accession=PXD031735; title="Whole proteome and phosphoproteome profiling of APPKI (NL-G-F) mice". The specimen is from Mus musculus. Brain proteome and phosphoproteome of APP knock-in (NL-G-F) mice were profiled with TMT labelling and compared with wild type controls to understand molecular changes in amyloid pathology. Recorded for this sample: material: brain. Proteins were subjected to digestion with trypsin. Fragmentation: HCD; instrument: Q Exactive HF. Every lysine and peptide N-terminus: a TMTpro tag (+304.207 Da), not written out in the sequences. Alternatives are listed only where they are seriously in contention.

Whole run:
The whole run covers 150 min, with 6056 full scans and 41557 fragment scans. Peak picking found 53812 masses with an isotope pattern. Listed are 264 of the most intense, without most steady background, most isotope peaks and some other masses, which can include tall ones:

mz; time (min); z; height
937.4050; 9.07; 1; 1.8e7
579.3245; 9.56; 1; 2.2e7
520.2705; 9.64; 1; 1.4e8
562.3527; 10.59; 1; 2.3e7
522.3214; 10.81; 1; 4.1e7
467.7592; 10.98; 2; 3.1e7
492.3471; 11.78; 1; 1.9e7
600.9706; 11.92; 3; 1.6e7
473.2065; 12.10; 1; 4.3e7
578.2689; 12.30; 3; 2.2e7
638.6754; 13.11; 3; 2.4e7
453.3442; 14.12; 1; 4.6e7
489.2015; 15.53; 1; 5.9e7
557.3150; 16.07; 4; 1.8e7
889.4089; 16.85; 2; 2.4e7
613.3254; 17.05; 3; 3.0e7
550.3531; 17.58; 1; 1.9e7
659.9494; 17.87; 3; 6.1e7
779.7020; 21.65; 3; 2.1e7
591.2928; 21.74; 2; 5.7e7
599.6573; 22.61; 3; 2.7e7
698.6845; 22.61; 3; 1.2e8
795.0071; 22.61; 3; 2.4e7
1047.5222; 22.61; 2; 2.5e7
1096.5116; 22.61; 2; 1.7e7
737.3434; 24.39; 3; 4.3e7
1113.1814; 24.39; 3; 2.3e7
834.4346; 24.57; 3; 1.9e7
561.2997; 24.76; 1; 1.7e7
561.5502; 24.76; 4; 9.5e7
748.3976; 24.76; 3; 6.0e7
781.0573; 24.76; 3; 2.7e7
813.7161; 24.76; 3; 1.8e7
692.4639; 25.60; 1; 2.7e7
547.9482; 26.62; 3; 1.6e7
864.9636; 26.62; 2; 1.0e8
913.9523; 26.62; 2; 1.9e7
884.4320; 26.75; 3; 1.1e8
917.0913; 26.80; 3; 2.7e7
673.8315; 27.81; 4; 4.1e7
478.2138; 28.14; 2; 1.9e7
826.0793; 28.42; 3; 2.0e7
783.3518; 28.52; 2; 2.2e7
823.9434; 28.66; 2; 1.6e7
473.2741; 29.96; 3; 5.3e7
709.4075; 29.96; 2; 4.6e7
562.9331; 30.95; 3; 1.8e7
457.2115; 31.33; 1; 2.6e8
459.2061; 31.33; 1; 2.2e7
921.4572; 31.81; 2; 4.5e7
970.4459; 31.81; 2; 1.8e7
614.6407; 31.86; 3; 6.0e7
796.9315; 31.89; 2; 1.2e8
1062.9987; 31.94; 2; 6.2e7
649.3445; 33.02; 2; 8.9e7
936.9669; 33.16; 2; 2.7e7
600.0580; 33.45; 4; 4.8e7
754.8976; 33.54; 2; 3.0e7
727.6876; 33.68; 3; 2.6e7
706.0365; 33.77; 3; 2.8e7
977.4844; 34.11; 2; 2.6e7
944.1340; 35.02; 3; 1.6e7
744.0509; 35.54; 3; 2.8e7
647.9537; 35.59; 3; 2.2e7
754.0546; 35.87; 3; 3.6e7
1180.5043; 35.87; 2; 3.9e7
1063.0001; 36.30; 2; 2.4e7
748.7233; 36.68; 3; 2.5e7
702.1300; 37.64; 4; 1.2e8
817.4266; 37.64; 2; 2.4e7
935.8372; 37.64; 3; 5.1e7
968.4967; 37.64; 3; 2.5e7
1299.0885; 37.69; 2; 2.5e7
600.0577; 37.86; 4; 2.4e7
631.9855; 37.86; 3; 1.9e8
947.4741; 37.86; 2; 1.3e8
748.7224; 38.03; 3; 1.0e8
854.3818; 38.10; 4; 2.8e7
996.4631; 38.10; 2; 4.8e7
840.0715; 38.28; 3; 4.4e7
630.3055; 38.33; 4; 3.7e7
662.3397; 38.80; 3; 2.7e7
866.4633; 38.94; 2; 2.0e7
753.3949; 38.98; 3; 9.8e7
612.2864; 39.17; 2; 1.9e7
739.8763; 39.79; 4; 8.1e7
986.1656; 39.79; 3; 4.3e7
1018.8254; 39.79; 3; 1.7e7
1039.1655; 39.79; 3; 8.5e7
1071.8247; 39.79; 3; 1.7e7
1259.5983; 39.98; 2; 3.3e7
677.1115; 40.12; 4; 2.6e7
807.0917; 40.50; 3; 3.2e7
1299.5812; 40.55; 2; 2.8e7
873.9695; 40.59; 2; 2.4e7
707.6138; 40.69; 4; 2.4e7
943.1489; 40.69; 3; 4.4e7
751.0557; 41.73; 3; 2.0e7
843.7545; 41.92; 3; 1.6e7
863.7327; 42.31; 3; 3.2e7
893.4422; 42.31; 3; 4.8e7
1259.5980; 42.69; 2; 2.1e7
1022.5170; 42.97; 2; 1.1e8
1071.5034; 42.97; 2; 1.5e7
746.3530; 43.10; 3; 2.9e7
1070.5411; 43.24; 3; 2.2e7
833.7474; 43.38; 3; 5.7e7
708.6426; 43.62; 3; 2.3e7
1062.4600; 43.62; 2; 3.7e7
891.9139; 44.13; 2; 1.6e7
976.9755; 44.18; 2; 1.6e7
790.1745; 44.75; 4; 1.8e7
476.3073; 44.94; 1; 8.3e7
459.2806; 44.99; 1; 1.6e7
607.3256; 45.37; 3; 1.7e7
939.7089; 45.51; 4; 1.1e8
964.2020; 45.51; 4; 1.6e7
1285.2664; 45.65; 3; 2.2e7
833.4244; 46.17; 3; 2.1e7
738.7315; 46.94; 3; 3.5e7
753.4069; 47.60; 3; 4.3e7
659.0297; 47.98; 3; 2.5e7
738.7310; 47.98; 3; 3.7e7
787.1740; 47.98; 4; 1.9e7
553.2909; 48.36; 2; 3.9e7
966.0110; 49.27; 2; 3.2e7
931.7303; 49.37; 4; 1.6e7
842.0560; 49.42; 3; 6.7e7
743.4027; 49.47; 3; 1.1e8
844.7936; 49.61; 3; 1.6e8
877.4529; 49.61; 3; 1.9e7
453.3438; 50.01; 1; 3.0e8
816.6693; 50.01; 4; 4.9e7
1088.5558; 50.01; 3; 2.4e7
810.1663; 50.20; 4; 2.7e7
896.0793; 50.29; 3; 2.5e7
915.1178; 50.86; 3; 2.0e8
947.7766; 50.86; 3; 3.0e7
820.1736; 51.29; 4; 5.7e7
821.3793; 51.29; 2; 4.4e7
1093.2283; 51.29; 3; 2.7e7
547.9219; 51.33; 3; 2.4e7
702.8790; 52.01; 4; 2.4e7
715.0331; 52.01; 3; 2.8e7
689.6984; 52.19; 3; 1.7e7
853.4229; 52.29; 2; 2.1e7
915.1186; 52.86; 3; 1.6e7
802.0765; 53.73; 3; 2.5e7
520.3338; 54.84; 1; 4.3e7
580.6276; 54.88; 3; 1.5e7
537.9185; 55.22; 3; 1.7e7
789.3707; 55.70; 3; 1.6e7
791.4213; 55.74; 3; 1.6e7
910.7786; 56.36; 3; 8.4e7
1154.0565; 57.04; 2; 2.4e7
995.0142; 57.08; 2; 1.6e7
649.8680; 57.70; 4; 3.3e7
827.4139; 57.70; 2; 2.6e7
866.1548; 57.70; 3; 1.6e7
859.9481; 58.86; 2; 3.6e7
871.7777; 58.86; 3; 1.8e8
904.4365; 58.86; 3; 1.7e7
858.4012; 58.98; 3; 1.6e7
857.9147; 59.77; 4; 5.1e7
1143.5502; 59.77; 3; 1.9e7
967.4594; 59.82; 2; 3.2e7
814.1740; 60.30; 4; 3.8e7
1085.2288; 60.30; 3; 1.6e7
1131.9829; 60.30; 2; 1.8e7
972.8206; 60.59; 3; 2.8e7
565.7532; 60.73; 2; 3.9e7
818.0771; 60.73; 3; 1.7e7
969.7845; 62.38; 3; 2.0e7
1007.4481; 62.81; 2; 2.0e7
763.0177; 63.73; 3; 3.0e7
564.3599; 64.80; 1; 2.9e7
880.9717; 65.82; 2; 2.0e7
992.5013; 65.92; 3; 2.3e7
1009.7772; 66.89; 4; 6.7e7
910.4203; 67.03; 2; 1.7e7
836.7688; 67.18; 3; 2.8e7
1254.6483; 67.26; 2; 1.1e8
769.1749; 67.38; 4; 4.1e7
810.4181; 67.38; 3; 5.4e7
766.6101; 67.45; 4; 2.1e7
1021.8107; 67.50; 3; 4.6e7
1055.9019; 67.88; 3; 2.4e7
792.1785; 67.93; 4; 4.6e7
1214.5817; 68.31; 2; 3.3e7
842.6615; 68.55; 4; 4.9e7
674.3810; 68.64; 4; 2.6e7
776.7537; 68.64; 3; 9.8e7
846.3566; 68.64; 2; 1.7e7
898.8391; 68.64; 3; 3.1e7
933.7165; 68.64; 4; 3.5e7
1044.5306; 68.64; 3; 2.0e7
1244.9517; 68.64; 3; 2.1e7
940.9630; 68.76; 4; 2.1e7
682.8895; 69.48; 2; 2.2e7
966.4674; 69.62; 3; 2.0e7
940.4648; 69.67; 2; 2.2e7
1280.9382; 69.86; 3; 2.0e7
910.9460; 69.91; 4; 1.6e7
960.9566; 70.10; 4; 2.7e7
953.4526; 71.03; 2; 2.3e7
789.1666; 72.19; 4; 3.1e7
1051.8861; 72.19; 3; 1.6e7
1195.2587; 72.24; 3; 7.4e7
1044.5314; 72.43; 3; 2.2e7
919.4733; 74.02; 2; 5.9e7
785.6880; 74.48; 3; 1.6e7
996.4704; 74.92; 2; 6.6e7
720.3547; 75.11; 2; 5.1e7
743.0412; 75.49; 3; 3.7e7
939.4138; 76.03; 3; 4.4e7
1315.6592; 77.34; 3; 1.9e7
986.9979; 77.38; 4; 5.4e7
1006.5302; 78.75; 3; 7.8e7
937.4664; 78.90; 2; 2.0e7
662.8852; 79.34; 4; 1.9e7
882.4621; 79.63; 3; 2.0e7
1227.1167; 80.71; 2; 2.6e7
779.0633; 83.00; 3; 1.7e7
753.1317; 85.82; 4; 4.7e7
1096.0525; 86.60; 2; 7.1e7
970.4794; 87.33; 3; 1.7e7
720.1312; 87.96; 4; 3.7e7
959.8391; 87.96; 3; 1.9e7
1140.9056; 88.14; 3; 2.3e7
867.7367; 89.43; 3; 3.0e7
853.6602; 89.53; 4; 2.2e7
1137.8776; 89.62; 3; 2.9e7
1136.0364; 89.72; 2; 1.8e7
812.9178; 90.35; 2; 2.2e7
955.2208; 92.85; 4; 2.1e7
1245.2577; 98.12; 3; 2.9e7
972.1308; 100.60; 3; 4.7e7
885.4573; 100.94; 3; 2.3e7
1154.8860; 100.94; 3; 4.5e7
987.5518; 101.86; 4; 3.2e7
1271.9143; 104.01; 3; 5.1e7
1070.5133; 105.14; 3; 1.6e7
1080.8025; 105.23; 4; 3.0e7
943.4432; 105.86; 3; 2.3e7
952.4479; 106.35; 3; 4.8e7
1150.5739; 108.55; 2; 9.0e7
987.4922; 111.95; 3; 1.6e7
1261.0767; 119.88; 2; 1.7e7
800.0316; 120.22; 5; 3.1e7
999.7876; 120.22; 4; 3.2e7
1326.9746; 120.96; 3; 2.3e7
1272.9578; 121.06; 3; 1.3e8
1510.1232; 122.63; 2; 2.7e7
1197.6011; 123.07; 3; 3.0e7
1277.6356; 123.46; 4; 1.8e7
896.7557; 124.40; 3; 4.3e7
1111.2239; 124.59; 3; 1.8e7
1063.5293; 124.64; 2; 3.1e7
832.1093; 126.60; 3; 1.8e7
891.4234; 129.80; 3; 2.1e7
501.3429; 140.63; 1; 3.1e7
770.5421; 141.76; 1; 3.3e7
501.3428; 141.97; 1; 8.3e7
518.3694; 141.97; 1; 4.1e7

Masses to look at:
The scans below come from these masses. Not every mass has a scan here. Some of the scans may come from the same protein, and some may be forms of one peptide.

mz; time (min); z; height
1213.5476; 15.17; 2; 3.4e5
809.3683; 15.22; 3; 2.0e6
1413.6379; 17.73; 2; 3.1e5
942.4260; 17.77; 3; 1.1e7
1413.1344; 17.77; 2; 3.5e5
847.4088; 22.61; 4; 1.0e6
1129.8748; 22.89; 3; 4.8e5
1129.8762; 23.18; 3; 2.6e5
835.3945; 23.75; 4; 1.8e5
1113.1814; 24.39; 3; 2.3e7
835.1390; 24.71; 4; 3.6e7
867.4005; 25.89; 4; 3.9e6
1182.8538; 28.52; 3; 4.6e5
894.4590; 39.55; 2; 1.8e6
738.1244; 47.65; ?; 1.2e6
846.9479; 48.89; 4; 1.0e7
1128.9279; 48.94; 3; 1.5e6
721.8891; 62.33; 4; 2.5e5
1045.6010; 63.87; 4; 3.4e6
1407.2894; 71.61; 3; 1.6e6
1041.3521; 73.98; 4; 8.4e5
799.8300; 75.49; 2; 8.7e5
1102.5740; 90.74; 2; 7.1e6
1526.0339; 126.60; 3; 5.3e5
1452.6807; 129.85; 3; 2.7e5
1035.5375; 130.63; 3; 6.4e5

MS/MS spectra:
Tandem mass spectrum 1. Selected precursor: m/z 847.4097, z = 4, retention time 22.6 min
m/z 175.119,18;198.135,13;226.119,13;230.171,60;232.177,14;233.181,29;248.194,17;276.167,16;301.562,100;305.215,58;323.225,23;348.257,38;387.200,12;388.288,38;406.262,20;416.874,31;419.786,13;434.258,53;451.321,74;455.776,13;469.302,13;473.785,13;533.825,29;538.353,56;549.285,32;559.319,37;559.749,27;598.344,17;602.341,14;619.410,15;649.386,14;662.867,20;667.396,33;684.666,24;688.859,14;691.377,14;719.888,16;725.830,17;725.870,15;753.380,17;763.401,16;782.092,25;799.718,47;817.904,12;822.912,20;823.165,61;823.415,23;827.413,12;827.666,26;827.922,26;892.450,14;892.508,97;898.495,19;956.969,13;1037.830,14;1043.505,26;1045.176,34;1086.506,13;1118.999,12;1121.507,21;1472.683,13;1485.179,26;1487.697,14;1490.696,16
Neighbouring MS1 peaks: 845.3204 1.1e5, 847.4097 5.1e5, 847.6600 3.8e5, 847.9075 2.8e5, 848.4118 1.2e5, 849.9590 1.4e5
Identified fragments:
451.32 y1 +K
538.35 y2 +S
667.40 y3 +E
892.51 y5 +PQ
434.26 b1 +E
469.30 b3++ +KA
533.83 b4++ +E
598.34 b5++ +E
662.87 b6++ +E
691.38 b7++ +G
719.89 b8++ +G
763.40 b9++ +S
827.92 b10++ +E
892.45 b11++ +E
956.97 b12++ +E
1086.51 b15++ +GSD
649.39 y3-H2O
559.32 y7-H3PO4++
688.86 y10-H3PO4++
753.38 y11-H3PO4++
817.90 y12-H3PO4++
406.26 a1
822.91 precursor-H3PO4++++
305.22 whole tag
823.17 precursor-H3PO4++++ iso1
823.42 precursor-H3PO4++++ iso2
Match: EKAEEEGGSEEEGSDRS[+79.9663]PQESK, high, 98%
From: Neurofilament medium polypeptide (Nefm, P08553)

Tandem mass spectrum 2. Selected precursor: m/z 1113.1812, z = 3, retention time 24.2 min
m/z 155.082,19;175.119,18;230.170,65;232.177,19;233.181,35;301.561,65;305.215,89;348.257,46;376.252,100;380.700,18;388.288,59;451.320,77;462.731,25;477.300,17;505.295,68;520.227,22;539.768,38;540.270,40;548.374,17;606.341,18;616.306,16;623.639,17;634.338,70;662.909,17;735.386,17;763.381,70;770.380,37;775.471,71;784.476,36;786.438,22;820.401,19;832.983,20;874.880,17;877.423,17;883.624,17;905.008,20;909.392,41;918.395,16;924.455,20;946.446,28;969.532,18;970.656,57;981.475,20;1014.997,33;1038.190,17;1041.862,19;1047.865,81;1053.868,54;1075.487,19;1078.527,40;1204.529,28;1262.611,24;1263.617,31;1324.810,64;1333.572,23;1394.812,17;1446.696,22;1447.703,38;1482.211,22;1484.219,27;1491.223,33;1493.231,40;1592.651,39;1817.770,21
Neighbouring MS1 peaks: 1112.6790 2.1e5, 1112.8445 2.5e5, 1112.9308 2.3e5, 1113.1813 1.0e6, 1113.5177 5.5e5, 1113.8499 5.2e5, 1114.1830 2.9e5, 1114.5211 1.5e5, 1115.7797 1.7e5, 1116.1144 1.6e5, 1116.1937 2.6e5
Identified fragments:
451.32 y1 +K
883.62 y2 +K
970.66 y3 +S
1324.81 y6 +PQE
662.91 y6++
376.25 b1 +A
505.30 b2 +E
634.34 b3 +E
763.38 b4 +E
820.40 b5 +G
877.42 b6 +G
775.47 y8-H3PO4++
832.98 y9-H3PO4++
905.01 y11-H3PO4++
969.53 y12-H3PO4++
946.45 b7-H3PO4
1075.49 b8-H3PO4
1204.53 b9-H3PO4
1333.57 b10-H3PO4
1592.65 b13-H3PO4
874.88 b14-H3PO4++
348.26 a1
477.30 a2
606.34 a3
735.39 a4
305.22 whole tag
Match: AEEEGGS[+79.9663]EEEGSDRS[+79.9663]PQESKK, high, 99%
From: Neurofilament medium polypeptide (Nefm, P08553)

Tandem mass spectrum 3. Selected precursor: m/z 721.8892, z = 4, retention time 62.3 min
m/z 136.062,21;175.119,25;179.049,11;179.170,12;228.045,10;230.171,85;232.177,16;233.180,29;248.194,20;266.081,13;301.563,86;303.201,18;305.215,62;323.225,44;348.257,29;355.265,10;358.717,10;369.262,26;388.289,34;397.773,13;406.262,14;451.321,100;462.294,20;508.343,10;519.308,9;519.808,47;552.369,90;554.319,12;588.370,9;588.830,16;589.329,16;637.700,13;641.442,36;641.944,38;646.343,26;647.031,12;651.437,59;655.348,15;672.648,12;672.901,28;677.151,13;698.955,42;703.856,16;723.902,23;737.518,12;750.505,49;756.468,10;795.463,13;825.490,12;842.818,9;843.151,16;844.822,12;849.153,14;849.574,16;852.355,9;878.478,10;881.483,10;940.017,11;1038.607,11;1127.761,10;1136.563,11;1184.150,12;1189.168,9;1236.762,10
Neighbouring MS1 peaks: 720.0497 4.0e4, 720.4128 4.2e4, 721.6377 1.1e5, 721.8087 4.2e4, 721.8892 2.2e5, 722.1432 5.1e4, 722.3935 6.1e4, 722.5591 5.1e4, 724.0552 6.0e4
Identified fragments:
451.32 y1 +K
552.37 y2 +T
651.44 y3 +V
750.51 y4 +V
849.57 y5 +V
641.44 y6++ +K
698.96 y7++ +D
756.47 y8++ +D
737.52 b1 +K
369.26 b1++
397.77 b2++ +G
462.29 b3++ +E
1038.61 b4 +D
519.81 b4++
554.32 b5-H3PO4++
305.22 whole tag
641.94 y6++ iso1
Match: KGEDS[+79.9663]S[+79.9663]DDKVVVTK picked at isotope +1, high, 99%
From: Neurofilament medium polypeptide (Nefm, P08553)

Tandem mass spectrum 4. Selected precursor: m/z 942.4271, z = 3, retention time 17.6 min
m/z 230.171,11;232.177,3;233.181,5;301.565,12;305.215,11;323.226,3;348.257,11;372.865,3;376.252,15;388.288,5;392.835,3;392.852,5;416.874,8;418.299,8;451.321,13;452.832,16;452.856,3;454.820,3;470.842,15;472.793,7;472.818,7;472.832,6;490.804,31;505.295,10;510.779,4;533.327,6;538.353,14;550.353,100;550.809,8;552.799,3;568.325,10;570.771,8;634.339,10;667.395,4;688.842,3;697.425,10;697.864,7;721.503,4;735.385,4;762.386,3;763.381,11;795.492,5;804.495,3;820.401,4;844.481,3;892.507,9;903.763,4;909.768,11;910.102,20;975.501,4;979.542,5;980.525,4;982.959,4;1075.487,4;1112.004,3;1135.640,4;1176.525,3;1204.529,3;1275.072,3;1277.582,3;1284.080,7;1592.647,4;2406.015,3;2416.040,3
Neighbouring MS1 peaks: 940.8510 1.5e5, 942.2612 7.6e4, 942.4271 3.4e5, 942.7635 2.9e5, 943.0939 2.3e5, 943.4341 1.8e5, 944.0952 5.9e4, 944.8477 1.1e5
Against scan 2, this peptide measures about 512.26 Da lighter. The peaks in common include scan 2's b1, b2, b3, b4, b5 and y1.
Identified fragments:
451.32 y1 +K
538.35 y2 +S
667.40 y3 +E
892.51 y5 +PQ
979.54 y6 +S
1135.64 y7 +R
568.33 y7++
697.86 y10++ +GSD
762.39 y11++ +E
376.25 b1 +A
505.30 b2 +E
634.34 b3 +E
763.38 b4 +E
820.40 b5 +G
982.96 y16-H3PO4++
1112.00 y18-H3PO4++
1176.53 y19-H3PO4++
1075.49 b8-H3PO4
1204.53 b9-H3PO4
1592.65 b13-H3PO4
348.26 a1
735.39 a4
909.77 precursor-H3PO4+++
305.22 whole tag
910.10 precursor-H3PO4+++ iso1
Match: AEEEGGS[+79.9663]EEEGSDRSPQESK, high, 99%
From: Neurofilament medium polypeptide (Nefm, P08553)

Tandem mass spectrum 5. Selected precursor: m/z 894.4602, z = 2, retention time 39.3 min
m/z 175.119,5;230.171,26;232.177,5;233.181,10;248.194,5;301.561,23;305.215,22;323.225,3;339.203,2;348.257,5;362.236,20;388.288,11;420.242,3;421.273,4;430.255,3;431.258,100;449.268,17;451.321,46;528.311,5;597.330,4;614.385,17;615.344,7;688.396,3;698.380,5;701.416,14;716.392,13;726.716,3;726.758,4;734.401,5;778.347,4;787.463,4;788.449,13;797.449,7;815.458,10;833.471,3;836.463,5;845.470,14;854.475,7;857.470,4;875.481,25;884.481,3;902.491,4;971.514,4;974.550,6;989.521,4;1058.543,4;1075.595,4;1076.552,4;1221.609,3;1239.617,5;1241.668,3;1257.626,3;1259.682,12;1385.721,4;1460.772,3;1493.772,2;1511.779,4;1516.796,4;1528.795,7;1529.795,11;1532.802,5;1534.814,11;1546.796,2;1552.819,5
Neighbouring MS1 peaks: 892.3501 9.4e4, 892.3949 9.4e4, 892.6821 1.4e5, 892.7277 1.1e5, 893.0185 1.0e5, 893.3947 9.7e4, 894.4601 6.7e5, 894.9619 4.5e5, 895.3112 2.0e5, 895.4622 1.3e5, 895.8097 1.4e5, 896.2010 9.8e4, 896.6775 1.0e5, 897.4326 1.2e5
Identified fragments:
451.32 y1 +K
614.39 y2 +Y
701.42 y3 +S
788.45 y4 +S
875.48 y5 +S
974.55 y6 +V
1075.60 y7 +T
1259.68 y9 +PS
362.24 b1 +G
857.47 y5-H2O
1241.67 y9-H2O
431.26 b2-H3PO4
528.31 b3-H3PO4
615.34 b4-H3PO4
716.39 b5-H3PO4
815.46 b6-H3PO4
902.49 b7-H3PO4
989.52 b8-H3PO4
1076.55 b9-H3PO4
1239.62 b10-H3PO4
845.47 precursor-H3PO4++
305.22 whole tag
Match: GS[+79.9663]PSTVSSSYK, fairly high, 95% / GSPS[+79.9663]TVSSSYK, very low, 5%
The fragments leave the site open.
From: Neurofilament medium polypeptide (Nefm, P08553)

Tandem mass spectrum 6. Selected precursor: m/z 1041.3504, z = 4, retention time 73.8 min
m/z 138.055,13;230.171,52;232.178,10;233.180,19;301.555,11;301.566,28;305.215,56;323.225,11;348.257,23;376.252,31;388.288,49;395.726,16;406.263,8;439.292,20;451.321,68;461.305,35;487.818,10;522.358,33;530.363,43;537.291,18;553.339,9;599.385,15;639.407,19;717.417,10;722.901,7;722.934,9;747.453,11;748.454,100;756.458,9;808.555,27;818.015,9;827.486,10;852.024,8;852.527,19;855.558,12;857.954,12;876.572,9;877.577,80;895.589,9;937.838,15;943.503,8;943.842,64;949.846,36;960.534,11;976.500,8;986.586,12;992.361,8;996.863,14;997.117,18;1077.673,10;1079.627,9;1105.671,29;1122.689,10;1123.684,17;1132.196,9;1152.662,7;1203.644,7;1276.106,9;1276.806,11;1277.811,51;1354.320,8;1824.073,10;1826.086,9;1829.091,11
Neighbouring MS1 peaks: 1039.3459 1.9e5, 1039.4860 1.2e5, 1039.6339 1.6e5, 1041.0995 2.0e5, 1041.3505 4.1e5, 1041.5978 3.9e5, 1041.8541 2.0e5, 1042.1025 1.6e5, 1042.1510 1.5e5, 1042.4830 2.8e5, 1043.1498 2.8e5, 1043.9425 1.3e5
Identified fragments:
451.32 y1 +K
522.36 y2 +A
748.45 y4 +PE
1277.81 y6 +PK
639.41 y6++
855.56 y7++ +K
1132.20 y12++
376.25 b1 +A
808.56 b2 +K
1203.64 b5 +S[+79.9663]PM
1123.68 y12-NH3++
877.58 b3-H3PO4
439.29 b3-H3PO4++
487.82 b4-H3PO4++
1105.67 b5-H3PO4
553.34 b5-H3PO4++
818.02 b7-H3PO4++
348.26 a1
530.36 int. PK
756.46 int. PKPE
986.59 int. PVEEVK
305.22 whole tag
Match: AKS[+79.9663]PMPKS[+79.9663]PVEEVKPKPEAK, high, 99%
From: Neurofilament medium polypeptide (Nefm, P08553)

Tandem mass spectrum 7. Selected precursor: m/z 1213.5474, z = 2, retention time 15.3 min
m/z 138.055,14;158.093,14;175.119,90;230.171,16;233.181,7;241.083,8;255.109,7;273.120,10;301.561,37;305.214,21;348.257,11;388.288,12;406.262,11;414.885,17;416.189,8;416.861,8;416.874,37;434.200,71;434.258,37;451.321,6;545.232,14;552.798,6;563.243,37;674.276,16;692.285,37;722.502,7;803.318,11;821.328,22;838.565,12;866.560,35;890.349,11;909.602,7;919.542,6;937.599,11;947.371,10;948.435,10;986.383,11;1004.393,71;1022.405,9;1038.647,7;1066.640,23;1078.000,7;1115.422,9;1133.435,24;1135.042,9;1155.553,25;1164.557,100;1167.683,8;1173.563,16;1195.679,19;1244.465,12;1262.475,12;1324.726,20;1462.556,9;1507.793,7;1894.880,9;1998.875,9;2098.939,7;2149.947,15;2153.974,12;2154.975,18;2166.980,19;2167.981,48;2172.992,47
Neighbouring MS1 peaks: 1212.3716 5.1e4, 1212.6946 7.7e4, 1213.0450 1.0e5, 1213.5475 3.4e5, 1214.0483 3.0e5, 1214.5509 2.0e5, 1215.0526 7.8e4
Identified fragments:
175.12 y1 +R
434.20 y4 +GSD
563.24 y5 +E
692.29 y6 +E
821.33 y7 +E
434.26 b1 +E
866.56 b2 +K
937.60 b3 +A
1066.64 b4 +E
1195.68 b5 +E
1324.73 b6 +E
158.09 y1-NH3
273.12 y2-NH3
416.19 y4-H2O
545.23 y5-H2O
674.28 y6-H2O
803.32 y7-H2O
890.35 y8-H3PO4
947.37 y9-H3PO4
1004.39 y10-H3PO4
1133.44 y11-H3PO4
1262.48 y12-H3PO4
1462.56 y14-H3PO4
1507.79 b9-H3PO4
406.26 a1
838.57 a2
909.60 a3
1038.65 a4
1167.68 a5
1164.56 precursor-H3PO4++
305.21 whole tag
Match: EKAEEEGGS[+79.9663]EEEGSDR, high, 99%
From: Neurofilament medium polypeptide (Nefm, P08553)

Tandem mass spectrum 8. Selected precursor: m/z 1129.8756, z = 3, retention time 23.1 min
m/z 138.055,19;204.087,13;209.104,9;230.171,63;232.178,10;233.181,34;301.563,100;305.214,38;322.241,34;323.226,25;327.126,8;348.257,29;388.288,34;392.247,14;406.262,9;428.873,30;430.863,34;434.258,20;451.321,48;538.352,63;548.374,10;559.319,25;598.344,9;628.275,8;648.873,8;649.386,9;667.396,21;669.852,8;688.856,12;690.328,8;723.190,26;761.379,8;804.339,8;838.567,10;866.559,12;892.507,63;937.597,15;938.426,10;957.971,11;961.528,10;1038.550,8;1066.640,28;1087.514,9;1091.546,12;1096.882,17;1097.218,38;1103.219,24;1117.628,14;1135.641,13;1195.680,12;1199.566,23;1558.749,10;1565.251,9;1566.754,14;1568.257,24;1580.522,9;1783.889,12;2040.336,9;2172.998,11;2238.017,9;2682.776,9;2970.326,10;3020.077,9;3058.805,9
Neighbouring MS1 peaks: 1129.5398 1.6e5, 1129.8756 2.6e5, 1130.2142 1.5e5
Identified fragments:
451.32 y1 +K
538.35 y2 +S
667.40 y3 +E
892.51 y5 +PQ
434.26 b1 +E
866.56 b2 +K
937.60 b3 +A
1066.64 b4 +E
1195.68 b5 +E
598.34 b5++
1783.89 b11
649.39 y3-H2O
961.53 y6-H3PO4
1117.63 y7-H3PO4
559.32 y7-H3PO4++
688.86 y10-H3PO4++
406.26 a1
838.57 a2
1096.88 precursor-H3PO4+++
305.21 whole tag
1097.22 precursor-H3PO4+++ iso1
Match: EKAEEEGGSEEEGSDRS[+79.9663]PQESK picked at isotope +1, high, 98%
From: Neurofilament medium polypeptide (Nefm, P08553)

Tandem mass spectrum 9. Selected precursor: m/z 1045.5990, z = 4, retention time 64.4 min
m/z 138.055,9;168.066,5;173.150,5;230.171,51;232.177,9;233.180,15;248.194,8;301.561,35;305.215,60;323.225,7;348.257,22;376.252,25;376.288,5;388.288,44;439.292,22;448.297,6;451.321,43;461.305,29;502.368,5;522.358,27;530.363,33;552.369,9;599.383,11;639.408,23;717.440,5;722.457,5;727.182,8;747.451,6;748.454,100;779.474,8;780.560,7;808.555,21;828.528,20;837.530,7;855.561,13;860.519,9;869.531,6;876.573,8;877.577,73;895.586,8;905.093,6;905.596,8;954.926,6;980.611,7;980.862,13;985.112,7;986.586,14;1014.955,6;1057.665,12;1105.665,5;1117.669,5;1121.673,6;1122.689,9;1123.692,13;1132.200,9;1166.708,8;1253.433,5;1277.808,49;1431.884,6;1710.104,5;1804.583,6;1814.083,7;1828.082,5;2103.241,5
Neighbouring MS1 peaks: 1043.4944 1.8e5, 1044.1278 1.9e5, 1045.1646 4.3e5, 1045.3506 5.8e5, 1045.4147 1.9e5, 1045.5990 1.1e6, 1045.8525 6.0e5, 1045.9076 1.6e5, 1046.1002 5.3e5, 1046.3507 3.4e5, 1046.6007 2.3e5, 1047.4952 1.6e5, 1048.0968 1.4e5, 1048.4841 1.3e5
Identified fragments:
451.32 y1 +K
522.36 y2 +A
748.45 y4 +PE
1277.81 y6 +PK
639.41 y6++
1710.10 y7 +K
855.56 y7++
905.09 y8++ +V
1132.20 y12++
376.25 b1 +A
808.56 b2 +K
1123.69 y12-NH3++
1166.71 y13-H3PO4++
877.58 b3-H3PO4
439.29 b3-H3PO4++
1121.67 b5-H3PO4
348.26 a1
780.56 a2
502.37 int. PK-CO
530.36 int. PK
986.59 int. PVEEVK
305.22 whole tag
905.60 y8++ iso1
Match: AKS[+79.9663]PM[+15.9949]PKS[+79.9663]PVEEVKPKPEAK picked at isotope +1, high, 99%
From: Neurofilament medium polypeptide (Nefm, P08553)

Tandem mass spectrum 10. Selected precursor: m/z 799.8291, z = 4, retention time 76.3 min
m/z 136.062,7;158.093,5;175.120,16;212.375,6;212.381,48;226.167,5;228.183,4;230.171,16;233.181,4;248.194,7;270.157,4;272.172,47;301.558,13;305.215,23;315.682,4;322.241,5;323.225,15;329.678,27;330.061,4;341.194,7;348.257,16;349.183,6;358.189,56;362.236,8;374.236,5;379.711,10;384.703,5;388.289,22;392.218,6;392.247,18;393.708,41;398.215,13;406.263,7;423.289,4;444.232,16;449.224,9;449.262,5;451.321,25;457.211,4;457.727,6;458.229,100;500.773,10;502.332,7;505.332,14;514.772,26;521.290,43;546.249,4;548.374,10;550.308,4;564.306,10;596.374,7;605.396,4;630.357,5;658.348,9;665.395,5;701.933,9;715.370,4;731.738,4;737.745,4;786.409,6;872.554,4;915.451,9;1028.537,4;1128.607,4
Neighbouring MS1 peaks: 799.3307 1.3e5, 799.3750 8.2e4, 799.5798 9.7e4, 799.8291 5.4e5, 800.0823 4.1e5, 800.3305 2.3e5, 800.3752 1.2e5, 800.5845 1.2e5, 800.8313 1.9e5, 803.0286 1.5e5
Identified fragments: none
Match: not identified

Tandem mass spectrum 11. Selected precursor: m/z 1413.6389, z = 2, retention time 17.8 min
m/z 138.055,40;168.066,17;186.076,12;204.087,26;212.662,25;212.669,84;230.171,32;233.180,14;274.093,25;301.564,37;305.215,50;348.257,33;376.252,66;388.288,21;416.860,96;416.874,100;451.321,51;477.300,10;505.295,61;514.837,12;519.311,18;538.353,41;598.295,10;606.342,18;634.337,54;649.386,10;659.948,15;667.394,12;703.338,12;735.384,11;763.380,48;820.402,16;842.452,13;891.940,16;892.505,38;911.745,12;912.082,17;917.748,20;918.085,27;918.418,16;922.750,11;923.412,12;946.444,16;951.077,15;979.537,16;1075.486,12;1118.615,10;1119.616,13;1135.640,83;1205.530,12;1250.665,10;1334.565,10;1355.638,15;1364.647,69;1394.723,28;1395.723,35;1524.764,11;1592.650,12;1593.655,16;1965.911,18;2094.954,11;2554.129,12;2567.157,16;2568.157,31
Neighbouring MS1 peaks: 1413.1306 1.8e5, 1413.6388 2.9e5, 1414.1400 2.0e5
Identified fragments:
451.32 y1 +K
538.35 y2 +S
667.39 y3 +E
892.51 y5 +PQ
979.54 y6 +S
1135.64 y7 +R
1250.67 y8 +D
1394.72 y10 +GS
376.25 b1 +A
505.30 b2 +E
634.34 b3 +E
763.38 b4 +E
820.40 b5 +G
649.39 y3-H2O
1118.62 y7-NH3
946.44 b7-H3PO4
1075.49 b8-H3PO4
1592.65 b13-H3PO4
348.26 a1
477.30 a2
606.34 a3
735.38 a4
305.22 whole tag
1119.62 y7-NH3 iso1
1395.72 y10 iso1
1593.66 b13-H3PO4 iso1
Match: AEEEGGS[+79.9663]EEEGSDRSPQESK picked at isotope +1, fairly high, 95%
From: Neurofilament medium polypeptide (Nefm, P08553)

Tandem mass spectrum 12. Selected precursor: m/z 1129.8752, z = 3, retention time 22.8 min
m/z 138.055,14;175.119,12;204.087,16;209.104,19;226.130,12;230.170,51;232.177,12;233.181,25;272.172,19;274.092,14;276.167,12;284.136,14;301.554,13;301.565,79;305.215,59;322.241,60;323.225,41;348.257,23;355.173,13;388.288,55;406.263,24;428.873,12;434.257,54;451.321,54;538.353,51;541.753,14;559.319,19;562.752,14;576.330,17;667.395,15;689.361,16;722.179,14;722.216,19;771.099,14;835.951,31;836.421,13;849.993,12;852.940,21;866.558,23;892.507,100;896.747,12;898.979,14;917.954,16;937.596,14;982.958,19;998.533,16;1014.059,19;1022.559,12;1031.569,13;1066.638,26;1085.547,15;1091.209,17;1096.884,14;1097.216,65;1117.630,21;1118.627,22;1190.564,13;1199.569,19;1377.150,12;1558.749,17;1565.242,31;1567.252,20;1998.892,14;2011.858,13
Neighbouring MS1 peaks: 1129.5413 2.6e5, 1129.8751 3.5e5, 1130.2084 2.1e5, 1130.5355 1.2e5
Identified fragments:
451.32 y1 +K
538.35 y2 +S
667.40 y3 +E
892.51 y5 +PQ
434.26 b1 +E
866.56 b2 +K
937.60 b3 +A
1066.64 b4 +E
1117.63 y7-H3PO4
559.32 y7-H3PO4++
982.96 y16-H3PO4++
406.26 a1
1096.88 precursor-H3PO4+++
305.22 whole tag
1097.22 precursor-H3PO4+++ iso1
1118.63 y7-H3PO4 iso1
Match: EKAEEEGGSEEEGSDRS[+79.9663]PQESK picked at isotope +1, fairly high, 90%
From: Neurofilament medium polypeptide (Nefm, P08553)

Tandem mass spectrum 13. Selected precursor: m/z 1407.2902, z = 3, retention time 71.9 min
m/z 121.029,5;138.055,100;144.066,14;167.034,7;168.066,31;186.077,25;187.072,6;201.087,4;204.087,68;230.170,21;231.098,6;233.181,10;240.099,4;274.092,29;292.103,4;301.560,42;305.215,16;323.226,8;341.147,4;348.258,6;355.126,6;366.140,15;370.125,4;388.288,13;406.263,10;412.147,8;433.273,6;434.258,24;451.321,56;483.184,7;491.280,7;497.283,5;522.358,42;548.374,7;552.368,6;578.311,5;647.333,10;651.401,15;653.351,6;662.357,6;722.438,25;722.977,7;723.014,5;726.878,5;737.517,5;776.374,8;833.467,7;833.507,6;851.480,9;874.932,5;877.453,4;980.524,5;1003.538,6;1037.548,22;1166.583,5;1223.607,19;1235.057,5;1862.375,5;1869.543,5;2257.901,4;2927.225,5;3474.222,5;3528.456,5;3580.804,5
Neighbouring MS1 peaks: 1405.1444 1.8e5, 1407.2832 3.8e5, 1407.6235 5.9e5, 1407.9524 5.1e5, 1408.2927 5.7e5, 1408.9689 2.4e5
Identified fragments:
451.32 y1 +K
522.36 y2 +A
651.40 y3 +E
722.44 y4 +A
851.48 y5 +E
980.52 y6 +E
1037.55 y7 +G
1166.58 y8 +E
1223.61 y9 +G
434.26 b1 +E
491.28 b2 +G
578.31 b3 +S
833.47 y5-H2O
647.33 b4-H3PO4
776.37 b5-H3PO4
662.36 b7-H3PO4++
726.88 b8-H3PO4++
1235.06 b17-H3PO4++
406.26 a1
305.22 whole tag
Match: EGSS[+79.9663]EKDEGEQEEEEGETEAEGEGEEAEAK, fairly high, 95%
From: Neurofilament medium polypeptide (Nefm, P08553)

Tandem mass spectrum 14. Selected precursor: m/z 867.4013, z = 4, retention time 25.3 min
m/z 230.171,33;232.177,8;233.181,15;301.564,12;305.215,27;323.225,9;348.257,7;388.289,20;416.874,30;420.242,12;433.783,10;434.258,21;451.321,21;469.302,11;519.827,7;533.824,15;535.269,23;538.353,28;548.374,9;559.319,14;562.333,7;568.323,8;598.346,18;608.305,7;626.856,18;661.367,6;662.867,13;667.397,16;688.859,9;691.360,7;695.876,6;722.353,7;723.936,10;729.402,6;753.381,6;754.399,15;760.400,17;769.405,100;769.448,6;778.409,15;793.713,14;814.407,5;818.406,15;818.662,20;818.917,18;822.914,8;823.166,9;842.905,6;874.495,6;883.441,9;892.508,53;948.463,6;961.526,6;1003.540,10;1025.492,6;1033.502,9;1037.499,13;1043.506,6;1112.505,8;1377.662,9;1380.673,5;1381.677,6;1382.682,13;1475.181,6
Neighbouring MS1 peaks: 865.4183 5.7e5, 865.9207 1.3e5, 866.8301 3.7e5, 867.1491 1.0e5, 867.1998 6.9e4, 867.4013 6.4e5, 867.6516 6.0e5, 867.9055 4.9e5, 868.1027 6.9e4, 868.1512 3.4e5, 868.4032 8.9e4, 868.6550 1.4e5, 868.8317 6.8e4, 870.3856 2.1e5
Compared with scan 1, this peptide measures about 79.97 Da heavier. Shared peaks include that scan's b3++, b4++, b5++, b6++, y1, y2, y3 and y5.
Identified fragments:
451.32 y1 +K
538.35 y2 +S
667.40 y3 +E
892.51 y5 +PQ
608.31 y7++ +RS[+79.9663]
434.26 b1 +E
433.78 b2++ +K
469.30 b3++ +A
533.82 b4++ +E
598.35 b5++ +E
662.87 b6++ +E
874.50 y5-H2O
961.53 y6-H3PO4
559.32 y7-H3PO4++
688.86 y10-H3PO4++
753.38 y11-H3PO4++
754.40 b9-H3PO4++
818.92 b10-H3PO4++
883.44 b11-H3PO4++
842.91 precursor-H3PO4++++
305.22 whole tag
Match: EKAEEEGGS[+79.9663]EEEGSDRS[+79.9663]PQESK, high, 98%
From: Neurofilament medium polypeptide (Nefm, P08553)

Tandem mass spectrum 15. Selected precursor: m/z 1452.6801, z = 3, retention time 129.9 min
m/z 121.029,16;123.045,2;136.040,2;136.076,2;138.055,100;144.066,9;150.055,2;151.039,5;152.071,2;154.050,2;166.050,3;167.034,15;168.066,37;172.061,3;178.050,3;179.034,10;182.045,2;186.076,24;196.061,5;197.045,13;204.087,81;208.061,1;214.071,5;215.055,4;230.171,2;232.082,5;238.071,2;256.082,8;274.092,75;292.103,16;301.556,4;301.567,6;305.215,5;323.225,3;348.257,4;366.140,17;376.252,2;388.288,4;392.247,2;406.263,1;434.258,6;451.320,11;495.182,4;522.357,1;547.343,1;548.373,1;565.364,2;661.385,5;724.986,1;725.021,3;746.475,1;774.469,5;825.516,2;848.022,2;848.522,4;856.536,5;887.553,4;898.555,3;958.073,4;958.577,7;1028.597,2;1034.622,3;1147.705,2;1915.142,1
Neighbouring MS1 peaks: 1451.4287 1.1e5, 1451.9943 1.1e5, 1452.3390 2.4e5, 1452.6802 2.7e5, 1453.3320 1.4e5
Identified fragments:
451.32 y1 +K
565.36 y2 +N
825.52 y4 +FL
434.26 b1 +E
547.34 b2 +L
661.39 b3 +N
774.47 b4 +I
887.55 b5 +L
1034.62 b6 +F
1147.71 b7 +L
406.26 a1
746.48 a4
138.06 HexNAc fragment oxonium
144.07 HexNAc fragment oxonium
168.07 HexNAc-2H2O oxonium
186.08 HexNAc-H2O oxonium
204.09 HexNAc oxonium
274.09 NeuAc-H2O oxonium
292.10 NeuAc oxonium
366.14 HexHexNAc oxonium
856.54 Y0++
958.07 Y1++
1915.14 Y1
305.22 whole tag
958.58 Y1++ iso1
Match: ELNILFLN[+2643.9414]K, fairly high, 90%
From: Cell adhesion molecule 2 (Cadm2, Q8BLQ9)

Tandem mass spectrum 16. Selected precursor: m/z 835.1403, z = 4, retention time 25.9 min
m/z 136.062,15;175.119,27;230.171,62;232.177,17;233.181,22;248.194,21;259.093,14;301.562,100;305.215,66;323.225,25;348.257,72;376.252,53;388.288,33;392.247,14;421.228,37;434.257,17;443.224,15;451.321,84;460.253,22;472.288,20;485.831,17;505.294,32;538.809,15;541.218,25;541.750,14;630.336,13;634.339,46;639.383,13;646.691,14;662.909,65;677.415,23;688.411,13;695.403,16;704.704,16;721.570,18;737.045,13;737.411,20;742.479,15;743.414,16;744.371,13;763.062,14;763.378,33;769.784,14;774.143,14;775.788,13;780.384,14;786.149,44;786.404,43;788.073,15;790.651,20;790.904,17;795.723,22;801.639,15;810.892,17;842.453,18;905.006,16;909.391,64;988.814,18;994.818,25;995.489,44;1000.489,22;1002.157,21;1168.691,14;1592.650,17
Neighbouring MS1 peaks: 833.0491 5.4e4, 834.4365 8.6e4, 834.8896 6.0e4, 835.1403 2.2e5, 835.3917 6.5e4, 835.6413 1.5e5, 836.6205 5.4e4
The same neutral mass as scan 2, at another charge, but 2 min later. Recurring here: that scan's b1, b2, b3, b4, y1 and y6++.
Identified fragments:
451.32 y1 +K
485.83 y3++ +SK
662.91 y6++ +PQE
376.25 b1 +A
505.29 b2 +E
634.34 b3 +E
763.38 b4 +E
905.01 y11-H3PO4++
1592.65 b13-H3PO4
348.26 a1
305.22 whole tag
Match: AEEEGGS[+79.9663]EEEGSDRS[+79.9663]PQESKK, medium, 75% / AEEEGGS[+79.9663]EEEGS[+79.9663]DRSPQESKK, very low, 10% / AEEEGGSEEEGS[+79.9663]DRS[+79.9663]PQESKK, very low, 5%
The fragments leave the site open.
From: Neurofilament medium polypeptide (Nefm, P08553)

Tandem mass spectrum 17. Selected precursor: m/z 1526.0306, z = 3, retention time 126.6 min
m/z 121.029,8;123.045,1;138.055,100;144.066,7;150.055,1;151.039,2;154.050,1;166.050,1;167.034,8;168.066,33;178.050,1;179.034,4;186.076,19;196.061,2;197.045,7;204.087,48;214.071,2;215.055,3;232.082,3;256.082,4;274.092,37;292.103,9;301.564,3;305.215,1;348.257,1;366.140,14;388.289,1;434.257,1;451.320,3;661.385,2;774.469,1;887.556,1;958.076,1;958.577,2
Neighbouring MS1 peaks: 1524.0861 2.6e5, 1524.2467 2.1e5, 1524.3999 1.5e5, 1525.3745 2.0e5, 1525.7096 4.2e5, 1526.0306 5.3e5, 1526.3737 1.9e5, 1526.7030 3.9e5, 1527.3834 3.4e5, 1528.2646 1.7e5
Identified fragments: none
Match: unidentified

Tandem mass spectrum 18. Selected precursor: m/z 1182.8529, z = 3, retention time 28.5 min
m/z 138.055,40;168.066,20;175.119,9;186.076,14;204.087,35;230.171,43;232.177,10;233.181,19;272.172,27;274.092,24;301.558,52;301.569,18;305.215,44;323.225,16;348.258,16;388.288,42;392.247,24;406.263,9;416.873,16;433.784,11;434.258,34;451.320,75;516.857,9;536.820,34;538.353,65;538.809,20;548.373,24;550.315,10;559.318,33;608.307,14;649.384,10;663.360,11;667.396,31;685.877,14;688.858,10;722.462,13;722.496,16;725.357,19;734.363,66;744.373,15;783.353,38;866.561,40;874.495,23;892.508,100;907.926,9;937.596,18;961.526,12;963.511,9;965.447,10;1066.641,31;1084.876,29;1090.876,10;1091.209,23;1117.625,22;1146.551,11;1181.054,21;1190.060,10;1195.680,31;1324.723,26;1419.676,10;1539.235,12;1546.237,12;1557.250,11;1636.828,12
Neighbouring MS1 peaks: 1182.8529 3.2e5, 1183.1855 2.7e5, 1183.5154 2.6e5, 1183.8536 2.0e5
Compared with scan 14, this peptide measures about 79.96 Da heavier. The peaks in common include that scan's b1, b2++, y1, y2, y3, y5 and y7++.
Identified fragments:
451.32 y1 +K
538.35 y2 +S
667.40 y3 +E
892.51 y5 +PQ
608.31 y7++ +RS[+79.9663]
434.26 b1 +E
866.56 b2 +K
433.78 b2++
937.60 b3 +A
1066.64 b4 +E
1195.68 b5 +E
1324.72 b6 +E
649.38 y3-H2O
874.50 y5-H2O
961.53 y6-H3PO4
1117.63 y7-H3PO4
559.32 y7-H3PO4++
1636.83 b10-H3PO4
406.26 a1
305.22 whole tag
Match: EKAEEEGGS[+79.9663]EEEGS[+79.9663]DRS[+79.9663]PQESK, fairly high, 85%
From: Neurofilament medium polypeptide (Nefm, P08553)

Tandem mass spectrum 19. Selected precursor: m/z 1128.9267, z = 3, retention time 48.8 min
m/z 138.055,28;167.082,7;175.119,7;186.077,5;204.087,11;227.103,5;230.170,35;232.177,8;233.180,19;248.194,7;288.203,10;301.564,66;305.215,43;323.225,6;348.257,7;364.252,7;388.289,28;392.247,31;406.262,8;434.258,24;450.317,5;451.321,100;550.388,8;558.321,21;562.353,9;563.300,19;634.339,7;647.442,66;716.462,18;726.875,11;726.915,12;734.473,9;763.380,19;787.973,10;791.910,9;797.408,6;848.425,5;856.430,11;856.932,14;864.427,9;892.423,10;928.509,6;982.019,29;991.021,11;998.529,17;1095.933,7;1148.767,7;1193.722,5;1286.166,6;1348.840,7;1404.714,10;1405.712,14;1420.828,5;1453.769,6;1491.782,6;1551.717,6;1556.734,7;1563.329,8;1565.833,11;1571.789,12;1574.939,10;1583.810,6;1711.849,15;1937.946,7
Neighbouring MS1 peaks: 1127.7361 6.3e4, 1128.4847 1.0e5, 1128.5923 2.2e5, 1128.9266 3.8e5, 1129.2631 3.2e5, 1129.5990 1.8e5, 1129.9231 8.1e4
Identified fragments:
451.32 y1 +K
550.39 y2 +V
647.44 y3 +P
434.26 b1 +E
563.30 b2 +E
634.34 b3 +A
763.38 b4 +E
892.42 b5 +E
1453.77 b7 +KE
791.91 b8++ +E
1711.85 b9 +E
856.43 b9++
1937.95 b11 +PE
716.46 y4-H3PO4
797.41 y4-NH3
1148.77 y5-H3PO4
1348.84 y7-H3PO4
1574.94 y9-H3PO4
787.97 y9-H3PO4++
406.26 a1
864.43 a5
1095.93 precursor-H3PO4+++
305.22 whole tag
856.93 b9++ iso1
Match: EEAEEKEEEPEAEKS[+79.9663]PVK picked at isotope +1, high, 99%
From: Neurofilament medium polypeptide (Nefm, P08553)

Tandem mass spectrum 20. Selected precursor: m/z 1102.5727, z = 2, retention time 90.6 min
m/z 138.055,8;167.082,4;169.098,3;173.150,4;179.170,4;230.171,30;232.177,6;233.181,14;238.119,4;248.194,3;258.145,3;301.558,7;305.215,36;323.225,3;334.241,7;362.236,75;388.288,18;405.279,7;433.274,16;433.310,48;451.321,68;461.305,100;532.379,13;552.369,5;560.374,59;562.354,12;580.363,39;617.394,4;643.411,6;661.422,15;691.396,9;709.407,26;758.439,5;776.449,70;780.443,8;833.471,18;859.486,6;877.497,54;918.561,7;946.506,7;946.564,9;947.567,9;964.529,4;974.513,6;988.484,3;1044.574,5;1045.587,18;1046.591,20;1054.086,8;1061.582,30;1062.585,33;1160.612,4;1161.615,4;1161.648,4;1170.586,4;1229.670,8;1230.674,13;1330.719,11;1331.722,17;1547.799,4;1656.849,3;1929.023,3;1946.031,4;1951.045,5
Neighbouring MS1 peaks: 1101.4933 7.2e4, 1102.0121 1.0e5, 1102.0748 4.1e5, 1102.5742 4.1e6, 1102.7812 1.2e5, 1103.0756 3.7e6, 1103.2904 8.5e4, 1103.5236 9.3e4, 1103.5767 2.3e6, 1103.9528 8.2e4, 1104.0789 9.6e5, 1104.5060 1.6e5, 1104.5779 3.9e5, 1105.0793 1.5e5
Identified fragments:
451.32 y1 +K
580.36 y2 +E
709.41 y3 +E
780.44 y4 +A
877.50 y5 +P
362.24 b1 +G
461.31 b2 +V
560.37 b3 +V
661.42 b4 +T
562.35 y2-H2O
691.40 y3-H2O
859.49 y5-H2O
1045.59 y7-H3PO4
1160.61 y8-H3PO4
1330.72 y10-H3PO4
643.41 b4-H2O
758.44 b5-NH3
334.24 a1
433.31 a2
532.38 a3
169.10 int. PA
305.22 whole tag
1046.59 y7-H3PO4 iso1
1161.62 y8-H3PO4 iso1
1331.72 y10-H3PO4 iso1
Match: GVVTNGLDVS[+79.9663]PAEEK picked at isotope +1, medium, 80% / GVVT[+79.9663]N[+0.9840]GLDVSPAEEK, very low, 10%
From: Neurofilament medium polypeptide (Nefm, P08553)

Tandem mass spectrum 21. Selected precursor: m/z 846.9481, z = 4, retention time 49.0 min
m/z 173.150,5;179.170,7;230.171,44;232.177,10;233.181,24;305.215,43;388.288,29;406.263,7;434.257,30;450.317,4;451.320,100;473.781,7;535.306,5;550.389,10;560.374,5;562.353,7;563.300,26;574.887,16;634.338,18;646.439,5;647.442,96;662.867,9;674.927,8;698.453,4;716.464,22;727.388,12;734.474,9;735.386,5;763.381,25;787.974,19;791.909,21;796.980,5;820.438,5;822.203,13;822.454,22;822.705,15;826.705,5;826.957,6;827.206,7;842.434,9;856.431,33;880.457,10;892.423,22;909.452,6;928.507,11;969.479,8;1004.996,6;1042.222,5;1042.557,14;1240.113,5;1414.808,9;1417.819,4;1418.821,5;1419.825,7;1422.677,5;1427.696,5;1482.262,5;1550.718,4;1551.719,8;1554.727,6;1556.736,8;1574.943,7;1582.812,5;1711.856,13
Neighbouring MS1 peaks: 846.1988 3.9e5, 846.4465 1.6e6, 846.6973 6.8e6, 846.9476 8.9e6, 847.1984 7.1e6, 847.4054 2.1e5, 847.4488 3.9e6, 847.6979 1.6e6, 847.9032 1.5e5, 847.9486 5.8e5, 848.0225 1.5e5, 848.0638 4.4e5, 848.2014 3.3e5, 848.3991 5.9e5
Identified fragments:
451.32 y1 +K
550.39 y2 +V
647.44 y3 +P
434.26 b1 +E
563.30 b2 +E
634.34 b3 +A
763.38 b4 +E
892.42 b5 +E
662.87 b6++ +K
727.39 b7++ +E
1582.81 b8 +E
791.91 b8++
1711.86 b9 +E
856.43 b9++
969.48 b11++ +PE
1005.00 b12++ +A
716.46 y4-H3PO4
574.89 y5-H3PO4++
674.93 y7-H3PO4++
1574.94 y9-H3PO4
787.97 y9-H3PO4++
406.26 a1
535.31 a2
735.39 a4
822.20 precursor-H3PO4++++
842.43 precursor-NH3++++
562.35 int. EK
820.44 int. EEKE
305.22 whole tag
822.45 precursor-H3PO4++++ iso1
822.71 precursor-H3PO4++++ iso2
Match: EEAEEKEEEPEAEKS[+79.9663]PVK picked at isotope +1, high, 99%
From: Neurofilament medium polypeptide (Nefm, P08553)

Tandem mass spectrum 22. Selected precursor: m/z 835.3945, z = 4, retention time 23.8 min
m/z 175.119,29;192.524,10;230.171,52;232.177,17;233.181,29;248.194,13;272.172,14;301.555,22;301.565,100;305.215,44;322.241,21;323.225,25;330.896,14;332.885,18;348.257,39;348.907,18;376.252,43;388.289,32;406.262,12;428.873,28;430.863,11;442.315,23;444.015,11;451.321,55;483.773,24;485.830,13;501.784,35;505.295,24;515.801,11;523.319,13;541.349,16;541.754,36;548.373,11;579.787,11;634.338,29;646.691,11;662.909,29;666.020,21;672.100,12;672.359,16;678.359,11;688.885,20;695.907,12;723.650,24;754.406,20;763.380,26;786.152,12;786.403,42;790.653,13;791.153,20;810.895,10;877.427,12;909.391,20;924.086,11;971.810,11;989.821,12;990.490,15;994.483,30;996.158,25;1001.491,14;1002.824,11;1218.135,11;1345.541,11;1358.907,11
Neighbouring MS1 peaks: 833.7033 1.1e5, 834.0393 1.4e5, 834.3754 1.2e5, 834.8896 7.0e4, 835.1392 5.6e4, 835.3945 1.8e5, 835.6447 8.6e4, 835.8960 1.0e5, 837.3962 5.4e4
Identified fragments:
451.32 y1 +K
442.32 y2++ +K
485.83 y3++ +S
662.91 y6++ +PQE
376.25 b1 +A
505.30 b2 +E
634.34 b3 +E
763.38 b4 +E
877.43 b6 +GG
541.35 y4-H2O++
348.26 a1
305.22 whole tag
Match: AEEEGGSEEEGS[+79.9663]DRS[+79.9663]PQESKK picked at isotope +1, low, 45% / AEEEGGS[+79.9663]EEEGSDRS[+79.9663]PQESKK picked at isotope +1, very low, 25% / AEEEGGS[+79.9663]EEEGS[+79.9663]DRSPQESKK picked at isotope +1, very low, 5% / AEEEGGSEEEGSDRS[+79.9663]PQES[+79.9663]KK picked at isotope +1, very low, 5%
The fragments leave the site open.
From: Neurofilament medium polypeptide (Nefm, P08553)

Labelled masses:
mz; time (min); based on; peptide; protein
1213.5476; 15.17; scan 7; EKAEEEGGS[+79.9663]EEEGSDR; Nefm
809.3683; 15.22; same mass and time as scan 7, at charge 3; EKAEEEGGS[+79.9663]EEEGSDR; Nefm
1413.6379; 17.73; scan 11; AEEEGGS[+79.9663]EEEGSDRSPQESK picked at isotope +1; Nefm
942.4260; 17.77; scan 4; AEEEGGS[+79.9663]EEEGSDRSPQESK; Nefm
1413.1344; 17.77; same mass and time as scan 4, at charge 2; AEEEGGS[+79.9663]EEEGSDRSPQESK; Nefm
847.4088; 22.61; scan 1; EKAEEEGGSEEEGSDRS[+79.9663]PQESK; Nefm
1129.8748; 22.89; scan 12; EKAEEEGGSEEEGSDRS[+79.9663]PQESK picked at isotope +1; Nefm
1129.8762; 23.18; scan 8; EKAEEEGGSEEEGSDRS[+79.9663]PQESK picked at isotope +1; Nefm
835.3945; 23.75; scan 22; AEEEGGSEEEGS[+79.9663]DRS[+79.9663]PQESKK picked at isotope +1 (site uncertain); Nefm
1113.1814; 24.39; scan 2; AEEEGGS[+79.9663]EEEGSDRS[+79.9663]PQESKK; Nefm
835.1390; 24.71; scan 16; AEEEGGS[+79.9663]EEEGSDRS[+79.9663]PQESKK (site uncertain); Nefm
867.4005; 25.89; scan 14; EKAEEEGGS[+79.9663]EEEGSDRS[+79.9663]PQESK; Nefm
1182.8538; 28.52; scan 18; EKAEEEGGS[+79.9663]EEEGS[+79.9663]DRS[+79.9663]PQESK; Nefm
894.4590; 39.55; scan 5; GS[+79.9663]PSTVSSSYK (site uncertain); Nefm
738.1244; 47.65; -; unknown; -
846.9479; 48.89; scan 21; EEAEEKEEEPEAEKS[+79.9663]PVK picked at isotope +1; Nefm
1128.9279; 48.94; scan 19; EEAEEKEEEPEAEKS[+79.9663]PVK picked at isotope +1; Nefm
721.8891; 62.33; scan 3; KGEDS[+79.9663]S[+79.9663]DDKVVVTK picked at isotope +1; Nefm
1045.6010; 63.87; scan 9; AKS[+79.9663]PM[+15.9949]PKS[+79.9663]PVEEVKPKPEAK picked at isotope +1; Nefm
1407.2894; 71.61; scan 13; EGSS[+79.9663]EKDEGEQEEEEGETEAEGEGEEAEAK; Nefm
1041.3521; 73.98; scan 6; AKS[+79.9663]PMPKS[+79.9663]PVEEVKPKPEAK; Nefm
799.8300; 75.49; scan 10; unknown; -
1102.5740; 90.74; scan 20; GVVTNGLDVS[+79.9663]PAEEK picked at isotope +1 (modification uncertain); Nefm
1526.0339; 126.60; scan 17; unknown; -
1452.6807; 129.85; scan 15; ELNILFLN[+2643.9414]K; Cadm2
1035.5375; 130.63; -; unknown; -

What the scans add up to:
- Scans 1, 2, 3, 4, 5, 6, 7, 8, 9, 11, 12, 13, 14, 16, 18, 19, 20, 21 and 22: 10 peptides of Neurofilament medium polypeptide (Nefm, P08553). These scans cover residues 43-53, 488-505, 548-577, 603-622, 707-729 and 760-788 of its 848 residues.